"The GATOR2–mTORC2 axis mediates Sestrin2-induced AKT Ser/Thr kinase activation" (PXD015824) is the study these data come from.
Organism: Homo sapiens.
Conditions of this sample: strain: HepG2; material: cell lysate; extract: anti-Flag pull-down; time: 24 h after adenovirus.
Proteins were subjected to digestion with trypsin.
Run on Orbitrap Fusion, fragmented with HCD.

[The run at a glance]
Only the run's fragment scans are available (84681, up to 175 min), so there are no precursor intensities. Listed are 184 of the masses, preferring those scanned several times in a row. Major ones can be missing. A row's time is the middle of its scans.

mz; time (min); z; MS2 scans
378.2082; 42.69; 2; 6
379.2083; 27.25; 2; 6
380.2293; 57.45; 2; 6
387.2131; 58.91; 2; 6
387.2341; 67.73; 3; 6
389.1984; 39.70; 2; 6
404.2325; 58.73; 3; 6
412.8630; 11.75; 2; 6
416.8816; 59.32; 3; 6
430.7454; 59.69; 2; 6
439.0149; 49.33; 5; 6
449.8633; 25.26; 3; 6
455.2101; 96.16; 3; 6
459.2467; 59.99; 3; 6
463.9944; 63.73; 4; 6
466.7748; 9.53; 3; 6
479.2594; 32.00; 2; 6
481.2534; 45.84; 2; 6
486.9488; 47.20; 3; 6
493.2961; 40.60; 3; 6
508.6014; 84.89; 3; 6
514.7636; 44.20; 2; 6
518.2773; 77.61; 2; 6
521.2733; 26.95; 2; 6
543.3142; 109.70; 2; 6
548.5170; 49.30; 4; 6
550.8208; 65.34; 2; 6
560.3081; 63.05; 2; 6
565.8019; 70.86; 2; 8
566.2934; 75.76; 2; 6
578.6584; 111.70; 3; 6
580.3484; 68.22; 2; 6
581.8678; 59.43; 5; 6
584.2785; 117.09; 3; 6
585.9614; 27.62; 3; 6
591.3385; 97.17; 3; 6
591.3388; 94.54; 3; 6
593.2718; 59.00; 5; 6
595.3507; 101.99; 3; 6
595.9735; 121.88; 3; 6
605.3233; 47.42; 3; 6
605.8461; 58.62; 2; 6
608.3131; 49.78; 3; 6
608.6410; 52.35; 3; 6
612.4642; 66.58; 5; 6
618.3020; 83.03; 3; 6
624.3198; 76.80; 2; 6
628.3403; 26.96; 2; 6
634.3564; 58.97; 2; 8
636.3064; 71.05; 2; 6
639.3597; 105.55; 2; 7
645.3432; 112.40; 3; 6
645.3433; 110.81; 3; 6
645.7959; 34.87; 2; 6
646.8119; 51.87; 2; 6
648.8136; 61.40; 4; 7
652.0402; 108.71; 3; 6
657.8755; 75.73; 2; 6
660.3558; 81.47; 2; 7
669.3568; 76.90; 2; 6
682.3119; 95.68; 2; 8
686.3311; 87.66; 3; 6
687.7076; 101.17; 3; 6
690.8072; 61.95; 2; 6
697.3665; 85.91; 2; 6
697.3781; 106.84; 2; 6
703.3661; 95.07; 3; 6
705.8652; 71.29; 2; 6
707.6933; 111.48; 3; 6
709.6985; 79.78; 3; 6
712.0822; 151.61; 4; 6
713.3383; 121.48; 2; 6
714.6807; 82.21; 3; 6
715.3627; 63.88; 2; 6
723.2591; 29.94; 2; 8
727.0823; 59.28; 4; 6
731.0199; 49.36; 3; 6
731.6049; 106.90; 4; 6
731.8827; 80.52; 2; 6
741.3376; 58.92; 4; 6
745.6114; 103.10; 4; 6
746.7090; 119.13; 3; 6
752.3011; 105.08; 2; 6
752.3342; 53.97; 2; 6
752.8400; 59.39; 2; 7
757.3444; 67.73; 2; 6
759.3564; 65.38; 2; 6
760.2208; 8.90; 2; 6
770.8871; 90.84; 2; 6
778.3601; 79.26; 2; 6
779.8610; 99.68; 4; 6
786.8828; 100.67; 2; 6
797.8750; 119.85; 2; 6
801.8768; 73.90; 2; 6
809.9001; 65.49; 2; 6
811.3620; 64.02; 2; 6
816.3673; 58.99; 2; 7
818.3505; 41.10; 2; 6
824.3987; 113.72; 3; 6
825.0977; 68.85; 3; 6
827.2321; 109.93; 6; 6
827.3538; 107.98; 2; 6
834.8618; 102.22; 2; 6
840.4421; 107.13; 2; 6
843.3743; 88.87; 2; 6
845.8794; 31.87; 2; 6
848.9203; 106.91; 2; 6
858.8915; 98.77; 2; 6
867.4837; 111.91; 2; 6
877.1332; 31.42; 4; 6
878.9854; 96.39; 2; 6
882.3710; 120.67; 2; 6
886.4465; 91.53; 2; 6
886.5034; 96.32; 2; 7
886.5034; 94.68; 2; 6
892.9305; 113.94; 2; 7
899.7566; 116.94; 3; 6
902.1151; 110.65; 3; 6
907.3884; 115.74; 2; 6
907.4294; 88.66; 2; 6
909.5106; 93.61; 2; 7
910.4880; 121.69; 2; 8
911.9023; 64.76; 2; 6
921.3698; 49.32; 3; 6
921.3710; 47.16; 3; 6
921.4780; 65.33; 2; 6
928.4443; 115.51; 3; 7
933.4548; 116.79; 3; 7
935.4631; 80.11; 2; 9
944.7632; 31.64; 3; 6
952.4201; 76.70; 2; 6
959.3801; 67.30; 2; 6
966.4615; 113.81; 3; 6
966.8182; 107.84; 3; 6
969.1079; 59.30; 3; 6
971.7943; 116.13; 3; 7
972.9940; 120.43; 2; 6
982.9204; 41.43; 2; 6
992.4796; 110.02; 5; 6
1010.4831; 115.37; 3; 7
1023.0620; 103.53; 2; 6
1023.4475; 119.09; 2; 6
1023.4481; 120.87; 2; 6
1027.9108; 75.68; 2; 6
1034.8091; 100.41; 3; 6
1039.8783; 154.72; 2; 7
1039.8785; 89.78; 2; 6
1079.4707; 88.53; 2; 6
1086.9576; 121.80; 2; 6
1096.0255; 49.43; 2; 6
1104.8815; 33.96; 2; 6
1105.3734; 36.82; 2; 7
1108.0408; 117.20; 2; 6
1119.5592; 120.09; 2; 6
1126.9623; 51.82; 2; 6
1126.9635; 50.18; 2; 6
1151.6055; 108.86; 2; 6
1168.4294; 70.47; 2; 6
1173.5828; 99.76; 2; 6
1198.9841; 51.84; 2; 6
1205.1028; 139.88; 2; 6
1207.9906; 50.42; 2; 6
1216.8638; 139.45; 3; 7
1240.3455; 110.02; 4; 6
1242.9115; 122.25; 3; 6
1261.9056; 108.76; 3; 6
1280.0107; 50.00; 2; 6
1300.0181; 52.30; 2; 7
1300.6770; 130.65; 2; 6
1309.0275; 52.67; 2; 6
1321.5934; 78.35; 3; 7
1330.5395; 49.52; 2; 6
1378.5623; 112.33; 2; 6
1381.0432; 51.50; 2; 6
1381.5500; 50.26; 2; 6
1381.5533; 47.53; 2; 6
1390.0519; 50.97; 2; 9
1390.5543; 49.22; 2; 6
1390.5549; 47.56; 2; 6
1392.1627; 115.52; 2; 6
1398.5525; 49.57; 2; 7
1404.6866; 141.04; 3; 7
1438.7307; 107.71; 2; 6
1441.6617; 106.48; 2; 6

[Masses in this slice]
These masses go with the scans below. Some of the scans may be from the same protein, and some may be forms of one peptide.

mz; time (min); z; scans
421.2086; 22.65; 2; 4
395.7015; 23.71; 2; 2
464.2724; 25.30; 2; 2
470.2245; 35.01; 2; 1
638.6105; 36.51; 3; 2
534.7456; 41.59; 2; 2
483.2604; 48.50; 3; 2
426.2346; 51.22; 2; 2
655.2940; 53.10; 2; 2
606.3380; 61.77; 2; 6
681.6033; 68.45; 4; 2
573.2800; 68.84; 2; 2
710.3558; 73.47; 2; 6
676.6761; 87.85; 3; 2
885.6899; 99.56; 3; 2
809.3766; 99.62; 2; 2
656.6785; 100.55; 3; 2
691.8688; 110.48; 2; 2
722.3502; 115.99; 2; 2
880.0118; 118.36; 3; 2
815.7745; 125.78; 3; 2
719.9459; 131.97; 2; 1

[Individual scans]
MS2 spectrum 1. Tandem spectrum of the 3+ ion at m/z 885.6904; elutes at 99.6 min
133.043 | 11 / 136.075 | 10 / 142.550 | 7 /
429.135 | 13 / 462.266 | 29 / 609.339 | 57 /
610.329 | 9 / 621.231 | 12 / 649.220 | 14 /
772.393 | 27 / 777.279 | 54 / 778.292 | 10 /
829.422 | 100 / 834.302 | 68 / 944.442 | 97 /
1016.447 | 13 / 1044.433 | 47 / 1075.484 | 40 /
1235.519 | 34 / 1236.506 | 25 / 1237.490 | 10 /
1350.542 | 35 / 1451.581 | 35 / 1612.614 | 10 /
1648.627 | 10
Proposed sequence: C[Carbamidomethyl]HMGYQGPLC[Carbamidomethyl]TDC[Carbamidomethyl]MDGYFSSLR
Probability correct: 99%
Source protein: Protein disulfide isomerase CRELD2 (CRELD2, Q6UXH1)
Marked peaks: 133.043 is a1; 136.075 is immonium Y; 429.135 is b3; 462.266 is y4; 609.339 is y5; 649.220 is b5; 772.393 is y6; 777.279 is b6; 829.422 is y7; 834.302 is b7; 944.442 is y8; 1016.447 is a9; 1044.433 is b9; 1075.484 is y9; 1235.519 is y10; 1350.542 is y11; 1451.581 is y12

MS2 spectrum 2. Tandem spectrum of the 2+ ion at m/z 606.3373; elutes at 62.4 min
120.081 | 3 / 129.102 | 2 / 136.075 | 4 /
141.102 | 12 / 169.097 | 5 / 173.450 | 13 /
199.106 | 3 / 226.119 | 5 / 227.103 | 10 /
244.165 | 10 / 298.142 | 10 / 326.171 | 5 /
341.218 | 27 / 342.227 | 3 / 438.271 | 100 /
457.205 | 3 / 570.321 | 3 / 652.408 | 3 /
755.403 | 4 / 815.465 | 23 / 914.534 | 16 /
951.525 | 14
Proposed sequence: KAFIGC[Carbamidomethyl]PPPPK
Probability correct: 80%
Source protein: Complement receptor type 2 (CR2, P20023), if the peptide is right
Marked peaks: 120.081 is immonium F; 129.102 is y1-H2O; 244.165 is y2; 341.218 is y3; 438.271 is y4

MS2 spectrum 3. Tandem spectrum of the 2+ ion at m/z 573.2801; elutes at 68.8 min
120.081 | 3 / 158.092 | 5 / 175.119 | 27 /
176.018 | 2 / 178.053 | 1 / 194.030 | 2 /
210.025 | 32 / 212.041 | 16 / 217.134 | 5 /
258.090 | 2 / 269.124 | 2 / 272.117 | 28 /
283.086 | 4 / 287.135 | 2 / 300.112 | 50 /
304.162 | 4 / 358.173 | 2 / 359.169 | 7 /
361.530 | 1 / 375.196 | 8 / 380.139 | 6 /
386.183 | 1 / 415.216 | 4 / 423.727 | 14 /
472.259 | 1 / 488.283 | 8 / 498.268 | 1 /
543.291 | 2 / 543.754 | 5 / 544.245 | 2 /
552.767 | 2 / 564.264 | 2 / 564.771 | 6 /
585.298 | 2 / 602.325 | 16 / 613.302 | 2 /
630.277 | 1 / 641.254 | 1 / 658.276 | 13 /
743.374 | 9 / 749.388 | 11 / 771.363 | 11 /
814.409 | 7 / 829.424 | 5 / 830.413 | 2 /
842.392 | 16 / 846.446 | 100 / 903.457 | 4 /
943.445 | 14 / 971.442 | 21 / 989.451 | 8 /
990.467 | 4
Proposed sequence: C[Pyro-carbamidomethyl]RPFNLAER
Probability correct: 75%
Source protein: Kinesin-like protein KIF11 (KIF11, P52732), if the peptide is right
Marked peaks: 120.081 is immonium F; 158.092 is y1-NH3; 175.119 is y1; 272.117 is a2; 283.086 is b2-NH3; 287.135 is y2-NH3; 300.112 is b2; 304.162 is y2; 358.173 is y3-NH3; 359.169 is PFN internal; 375.196 is y3; 380.139 is b3-NH3; 386.183 is b6^2; 415.216 is y7-NH3^2; 423.727 is y7^2; 472.259 is PFNL internal; 488.283 is y4; 543.291 is PFNLA internal; 564.771 is precursor-NH3^2; 585.298 is y5-NH3; 602.325 is y5; 630.277 is a5; 641.254 is b5-NH3; 658.276 is b5; 749.388 is y6; 771.363 is b6; 829.424 is y7-NH3; 842.392 is b7; 846.446 is y7; 943.445 is a8; 971.442 is b8

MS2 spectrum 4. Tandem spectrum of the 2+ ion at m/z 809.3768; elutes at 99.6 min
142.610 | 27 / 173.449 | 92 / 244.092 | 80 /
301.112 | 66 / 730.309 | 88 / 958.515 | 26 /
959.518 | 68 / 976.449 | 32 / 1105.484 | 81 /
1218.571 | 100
Proposed sequence: NEGVIEFVSYSDMK
Probability correct: 90%
Source protein: Serine/arginine-rich splicing factor 4 (SRSF4, Q08170)
Marked peaks: 244.092 is b2; 301.112 is b3; 730.309 is y6; 976.449 is y8; 1105.484 is y9; 1218.571 is y10

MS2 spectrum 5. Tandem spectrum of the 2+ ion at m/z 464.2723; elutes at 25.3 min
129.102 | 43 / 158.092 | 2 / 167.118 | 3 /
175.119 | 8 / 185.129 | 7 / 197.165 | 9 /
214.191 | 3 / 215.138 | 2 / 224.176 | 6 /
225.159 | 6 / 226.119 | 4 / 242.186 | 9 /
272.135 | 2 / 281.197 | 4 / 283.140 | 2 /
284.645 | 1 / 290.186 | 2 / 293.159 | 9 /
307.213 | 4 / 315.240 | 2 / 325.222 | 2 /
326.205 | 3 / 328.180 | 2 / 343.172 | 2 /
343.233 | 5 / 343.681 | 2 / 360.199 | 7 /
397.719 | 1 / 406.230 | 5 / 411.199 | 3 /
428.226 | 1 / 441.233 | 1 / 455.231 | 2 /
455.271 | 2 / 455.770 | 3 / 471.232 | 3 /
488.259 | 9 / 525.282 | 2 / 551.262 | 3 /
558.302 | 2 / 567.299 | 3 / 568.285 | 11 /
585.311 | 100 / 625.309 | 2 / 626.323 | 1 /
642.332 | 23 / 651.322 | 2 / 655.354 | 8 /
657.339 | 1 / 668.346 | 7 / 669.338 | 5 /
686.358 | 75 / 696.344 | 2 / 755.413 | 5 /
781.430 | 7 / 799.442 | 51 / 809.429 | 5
Proposed sequence: KLTPQGQR
Probability correct: 99%
Source protein: Small ribosomal subunit protein eS19 (RPS19, P39019)
Marked peaks: 158.092 is y1-NH3; 175.119 is y1; 214.191 is a2; 215.138 is LT internal; 224.176 is b2-H2O; 225.159 is b2-NH3; 226.119 is PQ internal; 242.186 is b2; 283.140 is PQG internal; 284.645 is y5-NH3^2; 293.159 is y5^2; 315.240 is a3; 325.222 is b3-H2O; 326.205 is b3-NH3; 343.172 is y3-NH3; 343.233 is b3; 343.681 is y6^2; 360.199 is y3; 411.199 is PQGQ internal; 455.271 is precursor-H2O^2; 471.232 is y4-NH3; 488.259 is y4; 568.285 is y5-NH3; 585.311 is y5; 668.346 is y6-H2O; 669.338 is y6-NH3; 686.358 is y6; 781.430 is y7-H2O; 799.442 is y7

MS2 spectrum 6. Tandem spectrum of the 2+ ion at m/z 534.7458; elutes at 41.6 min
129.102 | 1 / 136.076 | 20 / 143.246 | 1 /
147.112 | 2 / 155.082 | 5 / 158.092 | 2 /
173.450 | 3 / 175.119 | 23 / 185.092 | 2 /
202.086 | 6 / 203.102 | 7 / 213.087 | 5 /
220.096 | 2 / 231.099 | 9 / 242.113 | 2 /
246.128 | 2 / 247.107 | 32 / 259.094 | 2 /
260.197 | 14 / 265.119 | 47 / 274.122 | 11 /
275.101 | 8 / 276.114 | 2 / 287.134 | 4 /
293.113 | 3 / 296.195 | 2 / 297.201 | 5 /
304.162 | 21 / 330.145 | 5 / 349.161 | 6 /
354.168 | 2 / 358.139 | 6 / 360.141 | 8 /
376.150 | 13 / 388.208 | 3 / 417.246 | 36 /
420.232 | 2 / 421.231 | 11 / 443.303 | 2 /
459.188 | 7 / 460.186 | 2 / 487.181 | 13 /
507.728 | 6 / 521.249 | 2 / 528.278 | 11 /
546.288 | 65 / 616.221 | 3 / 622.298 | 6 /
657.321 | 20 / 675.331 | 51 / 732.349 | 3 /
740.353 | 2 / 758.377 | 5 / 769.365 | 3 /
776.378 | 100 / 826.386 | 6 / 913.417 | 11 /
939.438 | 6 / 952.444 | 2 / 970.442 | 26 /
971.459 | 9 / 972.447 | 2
Proposed sequence: EYTEEIER
Probability correct: 99%
Source protein: Kinesin-like protein KIF11 (KIF11, P52732)
Marked peaks: 136.076 is immonium Y; 158.092 is y1-NH3; 175.119 is y1; 203.102 is TE-CO internal; 213.087 is TE-H2O internal; 231.099 is TE internal; 259.094 is EE internal; 265.119 is a2; 275.101 is b2-H2O; 287.134 is y2-NH3; 293.113 is b2; 304.162 is y2; 360.141 is TEE internal; 376.150 is b3-H2O; 417.246 is y3; 528.278 is y4-H2O; 546.288 is y4; 657.321 is y5-H2O; 675.331 is y5; 776.378 is y6; 939.438 is y7

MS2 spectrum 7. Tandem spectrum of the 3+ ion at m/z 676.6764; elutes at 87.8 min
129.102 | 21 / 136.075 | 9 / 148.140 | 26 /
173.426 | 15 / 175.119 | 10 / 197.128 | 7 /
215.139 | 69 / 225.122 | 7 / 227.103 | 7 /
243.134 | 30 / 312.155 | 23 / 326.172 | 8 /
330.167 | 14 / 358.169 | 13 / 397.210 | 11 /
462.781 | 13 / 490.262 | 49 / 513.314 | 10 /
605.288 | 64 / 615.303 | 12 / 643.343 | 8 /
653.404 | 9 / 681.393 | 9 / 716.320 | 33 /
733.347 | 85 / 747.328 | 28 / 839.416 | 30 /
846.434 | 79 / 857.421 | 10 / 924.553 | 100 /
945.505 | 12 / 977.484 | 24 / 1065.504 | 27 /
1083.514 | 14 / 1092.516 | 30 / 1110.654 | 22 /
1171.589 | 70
Proposed sequence: ELLDEKEPEVLQDSLDR
Probability correct: 99%
Source protein: NBPF family member NBPF8 (NBPF8, Q3BBV2) (or a close relative)
Marked peaks: 175.119 is y1; 215.139 is a2; 225.122 is b2-H2O; 227.103 is EP internal; 243.134 is b2; 326.172 is PEV internal; 358.169 is y6-H2O^2; 490.262 is y4; 605.288 is y5; 716.320 is y6-NH3; 733.347 is y6; 839.416 is b7-H2O; 846.434 is y7; 857.421 is b7; 945.505 is y8; 1065.504 is b9-H2O; 1083.514 is b9; 1171.589 is y10

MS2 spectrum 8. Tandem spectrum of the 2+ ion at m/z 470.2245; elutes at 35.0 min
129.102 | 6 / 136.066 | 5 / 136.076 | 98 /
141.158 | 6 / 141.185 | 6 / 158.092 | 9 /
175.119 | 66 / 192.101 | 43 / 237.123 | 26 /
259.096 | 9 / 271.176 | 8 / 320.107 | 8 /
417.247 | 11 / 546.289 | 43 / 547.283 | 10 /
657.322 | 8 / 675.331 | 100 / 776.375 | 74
Against scan 6, this peptide measures about 129.04 Da lighter. The peaks in common include that scan's y1, y3, y4, y5 and y6.
Proposed sequence: YTEEIER
Probability correct: 99%
Source protein: Kinesin-like protein KIF11 (KIF11, P52732)
Marked peaks: 136.076 is immonium Y; 158.092 is y1-NH3; 175.119 is y1; 237.123 is a2; 417.247 is y3; 546.289 is y4; 657.322 is y5-H2O; 675.331 is y5; 776.375 is y6

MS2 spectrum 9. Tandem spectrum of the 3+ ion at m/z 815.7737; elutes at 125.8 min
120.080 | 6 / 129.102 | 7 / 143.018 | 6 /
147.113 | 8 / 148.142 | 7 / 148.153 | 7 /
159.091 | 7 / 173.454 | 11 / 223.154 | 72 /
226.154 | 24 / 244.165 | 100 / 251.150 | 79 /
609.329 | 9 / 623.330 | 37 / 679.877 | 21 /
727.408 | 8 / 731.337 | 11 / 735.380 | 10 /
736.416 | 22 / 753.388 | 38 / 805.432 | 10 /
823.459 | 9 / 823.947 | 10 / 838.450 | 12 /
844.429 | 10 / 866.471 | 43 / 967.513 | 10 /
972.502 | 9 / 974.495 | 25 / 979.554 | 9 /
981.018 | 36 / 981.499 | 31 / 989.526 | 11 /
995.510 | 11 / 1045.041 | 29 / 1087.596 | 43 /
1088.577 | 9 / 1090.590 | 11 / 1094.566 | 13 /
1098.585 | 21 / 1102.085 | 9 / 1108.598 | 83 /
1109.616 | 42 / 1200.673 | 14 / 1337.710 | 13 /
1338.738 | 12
Proposed sequence: HLSQSSLLLEHLLSSWEQIPK
Probability correct: 99%
Source protein: Transmembrane protein 214 (TMEM214, Q6NUQ4)
Marked peaks: 129.102 is y1-H2O; 147.113 is y1; 159.091 is immonium W; 223.154 is a2; 226.154 is y2-H2O; 244.165 is y2; 251.150 is b2; 623.330 is b11^2; 679.877 is b12^2; 727.408 is b13-H2O^2; 735.380 is b7-H2O; 736.416 is b13^2; 753.388 is b7; 823.459 is b15^2; 838.450 is y14-NH3^2; 866.471 is b8; 972.502 is b17-NH3^2; 974.495 is y8; 979.554 is b9; 981.018 is b17^2; 1045.041 is b18^2; 1090.590 is b10-H2O; 1108.598 is b10; 1200.673 is y10; 1337.710 is y11

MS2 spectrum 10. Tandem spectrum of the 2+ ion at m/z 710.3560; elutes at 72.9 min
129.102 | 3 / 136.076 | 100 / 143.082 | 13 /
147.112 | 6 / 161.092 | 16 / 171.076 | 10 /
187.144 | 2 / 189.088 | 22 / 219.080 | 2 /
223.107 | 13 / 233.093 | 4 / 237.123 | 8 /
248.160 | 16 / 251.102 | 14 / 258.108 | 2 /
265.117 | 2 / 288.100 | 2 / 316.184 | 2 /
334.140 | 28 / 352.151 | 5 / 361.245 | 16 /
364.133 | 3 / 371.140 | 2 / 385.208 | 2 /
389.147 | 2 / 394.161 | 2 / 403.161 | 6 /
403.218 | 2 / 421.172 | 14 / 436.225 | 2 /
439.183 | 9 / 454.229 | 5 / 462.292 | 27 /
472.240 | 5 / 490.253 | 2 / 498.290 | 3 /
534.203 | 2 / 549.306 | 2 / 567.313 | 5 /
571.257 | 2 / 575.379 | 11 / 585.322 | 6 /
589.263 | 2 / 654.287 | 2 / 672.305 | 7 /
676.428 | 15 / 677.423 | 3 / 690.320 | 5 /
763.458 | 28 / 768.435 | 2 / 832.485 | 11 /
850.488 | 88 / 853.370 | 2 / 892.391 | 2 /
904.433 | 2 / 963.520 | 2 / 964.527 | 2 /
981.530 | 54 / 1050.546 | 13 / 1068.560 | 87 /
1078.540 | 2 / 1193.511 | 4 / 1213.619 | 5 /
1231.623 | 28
Proposed sequence: STYSMSSTLTLTK
Probability correct: 99%
Marked peaks: 129.102 is y1-H2O; 136.076 is immonium Y; 147.112 is y1; 161.092 is a2; 171.076 is b2-H2O; 189.088 is b2; 219.080 is SM internal; 223.107 is YS-CO internal; 233.093 is YS-H2O internal; 237.123 is TY-CO internal; 248.160 is y2; 251.102 is YS internal; 265.117 is TY internal; 316.184 is TLT internal; 334.140 is b3-H2O; 352.151 is b3; 361.245 is y3; 403.218 is STLT internal; 421.172 is b4-H2O; 439.183 is b4; 462.292 is y4; 575.379 is y5; 676.428 is y6; 763.458 is y7; 832.485 is y8-H2O; 850.488 is y8; 963.520 is y9-H2O; 964.527 is y9-H2O isotope; 981.530 is y9; 1050.546 is y10-H2O; 1068.560 is y10; 1213.619 is y11-H2O; 1231.623 is y11

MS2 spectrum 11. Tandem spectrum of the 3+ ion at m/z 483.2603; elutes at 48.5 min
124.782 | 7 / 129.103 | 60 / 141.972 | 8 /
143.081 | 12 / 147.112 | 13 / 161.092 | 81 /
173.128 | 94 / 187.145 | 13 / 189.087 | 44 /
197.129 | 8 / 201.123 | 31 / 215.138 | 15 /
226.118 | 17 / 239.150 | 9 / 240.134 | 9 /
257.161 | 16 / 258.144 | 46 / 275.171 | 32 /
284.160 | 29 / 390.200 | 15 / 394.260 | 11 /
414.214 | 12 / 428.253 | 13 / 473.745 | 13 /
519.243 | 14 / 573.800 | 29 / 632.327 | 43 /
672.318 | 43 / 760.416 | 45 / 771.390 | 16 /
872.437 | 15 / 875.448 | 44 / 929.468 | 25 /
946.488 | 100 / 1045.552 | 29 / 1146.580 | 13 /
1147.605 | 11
Proposed sequence: TSLTVADKIEDQK
Probability correct: 99%
Source protein: Kinesin-like protein KIF11 (KIF11, P52732)
Marked peaks: 129.103 is y1-H2O; 147.112 is y1; 161.092 is a2; 173.128 is SL-CO internal; 187.145 is LT-CO internal; 189.087 is b2; 197.129 is LT-H2O internal; 201.123 is SL internal; 215.138 is LT internal; 257.161 is y2-H2O; 258.144 is y2-NH3; 275.171 is y2; 284.160 is b3-H2O; 390.200 is y3; 428.253 is ADKI internal; 473.745 is y8^2; 519.243 is y4; 573.800 is y10^2; 632.327 is y5; 760.416 is y6; 875.448 is y7; 929.468 is y8-NH3; 946.488 is y8; 1045.552 is y9; 1146.580 is y10

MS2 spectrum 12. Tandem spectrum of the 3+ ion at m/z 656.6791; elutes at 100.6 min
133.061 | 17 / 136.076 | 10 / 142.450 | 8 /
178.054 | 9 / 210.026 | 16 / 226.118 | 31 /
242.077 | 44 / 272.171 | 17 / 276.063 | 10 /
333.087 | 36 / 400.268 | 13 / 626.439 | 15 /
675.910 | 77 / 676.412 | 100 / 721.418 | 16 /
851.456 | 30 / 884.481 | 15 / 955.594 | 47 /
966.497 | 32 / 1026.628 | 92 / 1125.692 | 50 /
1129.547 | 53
Proposed sequence: DC[Carbamidomethyl]GLGDPQVASELLLKPR
Probability correct: 99%
Source protein: Pentatricopeptide repeat-containing protein 1, mitochondrial (PTCD1, O75127)
Marked peaks: 226.118 is PQ internal; 272.171 is y2; 276.063 is b2; 333.087 is b3; 400.268 is y3; 626.439 is y5; 675.910 is y12^2; 676.412 is y12^2 isotope; 955.594 is y8; 1026.628 is y9; 1125.692 is y10

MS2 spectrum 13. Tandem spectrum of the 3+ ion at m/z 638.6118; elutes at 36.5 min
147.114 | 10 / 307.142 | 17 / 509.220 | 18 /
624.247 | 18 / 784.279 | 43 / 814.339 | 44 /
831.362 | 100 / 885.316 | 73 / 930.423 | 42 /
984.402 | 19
Proposed sequence: KGSSNNQDVVTC[Carbamidomethyl]DMAC[Carbamidomethyl]K
Probability correct: 99%
Source protein: Transmembrane protein 214 (TMEM214, Q6NUQ4)
Marked peaks: 147.114 is y1; 307.142 is y2; 509.220 is y4; 624.247 is y5; 784.279 is y6; 814.339 is b8-NH3; 831.362 is b8; 885.316 is y7; 930.423 is b9; 984.402 is y8

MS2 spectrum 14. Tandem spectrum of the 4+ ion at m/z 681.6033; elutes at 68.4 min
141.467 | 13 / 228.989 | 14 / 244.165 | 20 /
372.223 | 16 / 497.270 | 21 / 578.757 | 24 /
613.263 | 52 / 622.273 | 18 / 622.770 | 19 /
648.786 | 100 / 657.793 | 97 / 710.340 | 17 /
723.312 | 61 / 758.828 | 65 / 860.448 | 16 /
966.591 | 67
Proposed sequence: AAHHQMNHSAASAMALQPGTLQLIPK
Probability correct: 90%
Source protein: Muscleblind-like protein 3 (MBNL3, Q9NUK0)
Marked peaks: 244.165 is y2; 497.270 is PGTLQ internal; 578.757 is b11^2; 613.263 is b12-H2O^2; 622.273 is b12^2; 622.770 is b12^2 isotope; 648.786 is b13-H2O^2; 657.793 is b13^2; 723.312 is b14^2; 758.828 is b15^2; 966.591 is y9

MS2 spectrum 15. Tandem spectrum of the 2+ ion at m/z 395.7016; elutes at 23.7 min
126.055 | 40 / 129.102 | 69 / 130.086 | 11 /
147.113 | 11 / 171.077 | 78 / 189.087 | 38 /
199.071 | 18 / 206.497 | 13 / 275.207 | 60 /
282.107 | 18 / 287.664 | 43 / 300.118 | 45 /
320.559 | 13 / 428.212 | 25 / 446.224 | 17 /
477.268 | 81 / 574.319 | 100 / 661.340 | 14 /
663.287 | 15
Proposed sequence: ESPSDKK
Probability correct: 99%
Source protein: Matrin-3 (MATR3, P43243)
Marked peaks: 129.102 is y1-H2O; 130.086 is y1-NH3; 147.113 is y1; 189.087 is a2; 199.071 is b2-H2O; 275.207 is y2; 282.107 is PSD-H2O internal; 287.664 is y5^2; 300.118 is PSD internal; 428.212 is PSDK internal; 477.268 is y4; 574.319 is y5

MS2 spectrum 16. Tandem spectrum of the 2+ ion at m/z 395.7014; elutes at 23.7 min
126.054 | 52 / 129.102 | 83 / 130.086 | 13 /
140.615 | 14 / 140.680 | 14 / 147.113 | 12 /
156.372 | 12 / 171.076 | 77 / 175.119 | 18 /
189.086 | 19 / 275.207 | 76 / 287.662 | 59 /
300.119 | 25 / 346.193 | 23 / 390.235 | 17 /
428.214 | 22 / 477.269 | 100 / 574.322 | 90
The same precursor as scan 15 and at about the same time. The peaks in common include scan 15's y1, y2, y4, y5 and y5^2.
Proposed sequence: ESPSDKK
Probability correct: 99%
Source protein: Matrin-3 (MATR3, P43243)
Marked peaks: 129.102 is y1-H2O; 130.086 is y1-NH3; 147.113 is y1; 189.086 is a2; 275.207 is y2; 287.662 is y5^2; 300.119 is PSD internal; 390.235 is y3; 428.214 is PSDK internal; 477.269 is y4; 574.322 is y5

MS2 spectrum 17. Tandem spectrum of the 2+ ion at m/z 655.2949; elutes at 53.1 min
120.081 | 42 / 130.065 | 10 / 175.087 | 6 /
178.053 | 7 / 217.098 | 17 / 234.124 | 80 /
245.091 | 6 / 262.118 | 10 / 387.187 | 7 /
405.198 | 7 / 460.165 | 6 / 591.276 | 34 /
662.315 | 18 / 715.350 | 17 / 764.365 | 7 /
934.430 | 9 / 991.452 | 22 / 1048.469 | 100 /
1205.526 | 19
Proposed sequence: NFGGGNTAWEEK
Probability correct: 99%
Source protein: Protein disulfide isomerase CRELD2 (CRELD2, Q6UXH1)
Marked peaks: 120.081 is immonium F; 234.124 is a2; 245.091 is b2-NH3; 262.118 is b2; 387.187 is y3-H2O; 405.198 is y3; 591.276 is y4; 662.315 is y5; 934.430 is y8; 991.452 is y9; 1048.469 is y10

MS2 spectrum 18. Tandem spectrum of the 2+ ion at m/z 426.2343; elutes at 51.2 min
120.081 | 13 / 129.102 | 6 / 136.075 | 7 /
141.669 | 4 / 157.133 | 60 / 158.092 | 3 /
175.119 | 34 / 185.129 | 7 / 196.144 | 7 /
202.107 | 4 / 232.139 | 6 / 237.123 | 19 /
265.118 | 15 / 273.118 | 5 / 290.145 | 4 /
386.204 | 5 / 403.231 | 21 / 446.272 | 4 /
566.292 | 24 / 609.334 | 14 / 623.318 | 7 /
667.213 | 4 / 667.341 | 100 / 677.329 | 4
Proposed sequence: AITYLDR
Probability correct: 99%
Source protein: Transmembrane protein 214 (TMEM214, Q6NUQ4)
Marked peaks: 136.075 is immonium Y; 157.133 is a2; 158.092 is y1-NH3; 175.119 is y1; 185.129 is b2; 237.123 is TY-CO internal; 265.118 is TY internal; 273.118 is y2-NH3; 290.145 is y2; 386.204 is y3-NH3; 403.231 is y3; 566.292 is y4; 667.341 is y5

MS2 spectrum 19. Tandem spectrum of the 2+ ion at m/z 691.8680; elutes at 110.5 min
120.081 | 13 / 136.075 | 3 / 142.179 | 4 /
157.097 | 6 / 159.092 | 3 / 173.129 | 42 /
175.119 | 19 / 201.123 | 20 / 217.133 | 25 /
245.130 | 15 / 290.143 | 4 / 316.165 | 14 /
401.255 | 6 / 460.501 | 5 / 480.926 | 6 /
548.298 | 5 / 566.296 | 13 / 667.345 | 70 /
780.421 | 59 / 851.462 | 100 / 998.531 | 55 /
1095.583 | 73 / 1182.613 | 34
Relative to scan 18, the neutral mass is about 531.27 Da heavier. Shared peaks include that scan's y1, y2, y4 and y5.
Proposed sequence: SLSPFAITYLDR
Probability correct: 99%
Source protein: Transmembrane protein 214 (TMEM214, Q6NUQ4)
Marked peaks: 120.081 is immonium F; 136.075 is immonium Y; 173.129 is a2; 175.119 is y1; 201.123 is b2; 217.133 is PF-CO internal; 245.130 is PF internal; 290.143 is y2; 316.165 is PFA internal; 548.298 is y9^2; 566.296 is y4; 667.345 is y5; 780.421 is y6; 851.462 is y7; 998.531 is y8; 1095.583 is y9; 1182.613 is y10

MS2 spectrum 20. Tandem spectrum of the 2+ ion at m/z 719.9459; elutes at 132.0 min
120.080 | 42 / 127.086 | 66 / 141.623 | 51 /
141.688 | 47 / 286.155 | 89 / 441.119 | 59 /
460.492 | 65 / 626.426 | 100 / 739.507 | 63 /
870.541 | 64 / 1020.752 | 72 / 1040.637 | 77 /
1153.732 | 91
Proposed sequence: VWLGIMLPVLGIK
Probability correct: 90%
Source protein: Transmembrane protein 214 (TMEM214, Q6NUQ4)
Marked peaks: 286.155 is b2; 626.426 is y6; 739.507 is y7; 870.541 is y8; 1040.637 is y10; 1153.732 is y11

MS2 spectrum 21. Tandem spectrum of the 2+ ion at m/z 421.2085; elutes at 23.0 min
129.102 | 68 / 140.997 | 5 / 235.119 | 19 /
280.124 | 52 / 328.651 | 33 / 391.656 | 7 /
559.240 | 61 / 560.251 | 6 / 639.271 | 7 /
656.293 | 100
Proposed sequence: GKPHC[Carbamidomethyl]SR
Probability correct: 90%
Source protein: Large ribosomal subunit protein eL6 (RPL6, Q02878)
Marked peaks: 235.119 is PH internal; 280.124 is y4^2; 328.651 is y5^2; 559.240 is y4; 639.271 is y5-NH3; 656.293 is y5

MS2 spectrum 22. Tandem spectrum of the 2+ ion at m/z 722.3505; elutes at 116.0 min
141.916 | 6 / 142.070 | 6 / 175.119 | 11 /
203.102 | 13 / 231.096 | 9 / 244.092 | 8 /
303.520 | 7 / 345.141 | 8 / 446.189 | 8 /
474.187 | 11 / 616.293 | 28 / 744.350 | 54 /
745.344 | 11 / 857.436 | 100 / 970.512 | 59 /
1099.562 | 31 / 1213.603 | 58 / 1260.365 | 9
Proposed sequence: TENELLQMFYR
Probability correct: 99%
Source protein: Coronin-2A (CORO2A, Q92828)
Marked peaks: 175.119 is y1; 203.102 is a2; 231.096 is b2; 244.092 is EN internal; 345.141 is b3; 446.189 is a4; 474.187 is b4; 616.293 is y4; 744.350 is y5; 857.436 is y6; 970.512 is y7; 1099.562 is y8; 1213.603 is y9

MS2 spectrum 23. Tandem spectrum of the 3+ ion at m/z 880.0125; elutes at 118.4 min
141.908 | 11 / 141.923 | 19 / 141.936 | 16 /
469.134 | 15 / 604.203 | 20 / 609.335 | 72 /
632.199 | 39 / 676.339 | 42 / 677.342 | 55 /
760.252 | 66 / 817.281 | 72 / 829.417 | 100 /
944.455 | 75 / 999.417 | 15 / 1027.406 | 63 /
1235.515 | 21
Proposed sequence: C[Pyro-carbamidomethyl]HMGYQGPLC[Carbamidomethyl]TDC[Carbamidomethyl]MDGYFSSLR
Probability correct: 35%
Source protein: Protein disulfide isomerase CRELD2 (CRELD2, Q6UXH1), if the peptide is right
Marked peaks: 469.134 is b4; 604.203 is a5; 609.335 is y5; 632.199 is b5; 760.252 is b6; 817.281 is b7; 829.417 is y7; 944.455 is y8; 999.417 is a9; 1027.406 is b9; 1235.515 is y10

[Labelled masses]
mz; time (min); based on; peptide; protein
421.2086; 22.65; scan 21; GKPHC[Carbamidomethyl]SR; RPL6
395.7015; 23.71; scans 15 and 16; ESPSDKK; MATR3
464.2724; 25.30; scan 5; KLTPQGQR; RPS19
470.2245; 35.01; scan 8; YTEEIER; KIF11
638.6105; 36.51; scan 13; KGSSNNQDVVTC[Carbamidomethyl]DMAC[Carbamidomethyl]K; TMEM214
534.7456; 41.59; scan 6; EYTEEIER; KIF11
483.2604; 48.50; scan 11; TSLTVADKIEDQK; KIF11
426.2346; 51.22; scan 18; AITYLDR; TMEM214
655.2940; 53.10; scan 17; NFGGGNTAWEEK; CRELD2
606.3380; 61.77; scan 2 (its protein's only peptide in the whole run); KAFIGC[Carbamidomethyl]PPPPK (uncertain); CR2, if the peptide is right (rests on one peptide)
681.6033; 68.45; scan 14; AAHHQMNHSAASAMALQPGTLQLIPK; MBNL3
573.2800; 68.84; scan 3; C[Pyro-carbamidomethyl]RPFNLAER (uncertain); KIF11, if the peptide is right
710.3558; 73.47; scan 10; STYSMSSTLTLTK; -
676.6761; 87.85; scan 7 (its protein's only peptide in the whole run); ELLDEKEPEVLQDSLDR; NBPF8 (or a close relative) (rests on one peptide)
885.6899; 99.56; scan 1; C[Carbamidomethyl]HMGYQGPLC[Carbamidomethyl]TDC[Carbamidomethyl]MDGYFSSLR; CRELD2
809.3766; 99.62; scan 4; NEGVIEFVSYSDMK; SRSF4
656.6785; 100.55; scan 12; DC[Carbamidomethyl]GLGDPQVASELLLKPR; PTCD1
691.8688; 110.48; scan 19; SLSPFAITYLDR; TMEM214
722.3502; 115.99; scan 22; TENELLQMFYR; CORO2A
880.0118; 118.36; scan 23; C[Pyro-carbamidomethyl]HMGYQGPLC[Carbamidomethyl]TDC[Carbamidomethyl]MDGYFSSLR (only a guess); CRELD2, if the peptide is right
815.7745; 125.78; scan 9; HLSQSSLLLEHLLSSWEQIPK; TMEM214
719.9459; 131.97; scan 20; VWLGIMLPVLGIK; TMEM214

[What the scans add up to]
- Scans 1 and 17: 2 peptides of Protein disulfide isomerase CRELD2 (CRELD2, Q6UXH1). These scans cover residues 52-63 and 168-189 of its 353 residues. Scan 23 may belong here too.
- Scans 6, 8 and 11: 3 peptides of Kinesin-like protein KIF11 (KIF11, P52732). These scans cover residues 377-384 and 660-672 of its 1056 residues. Scan 3 may belong here too.
- Scans 9, 13, 18, 19 and 20: 5 peptides of Transmembrane protein 214 (TMEM214, Q6NUQ4). These scans cover residues 276-300, 410-430 and 453-469 of its 689 residues.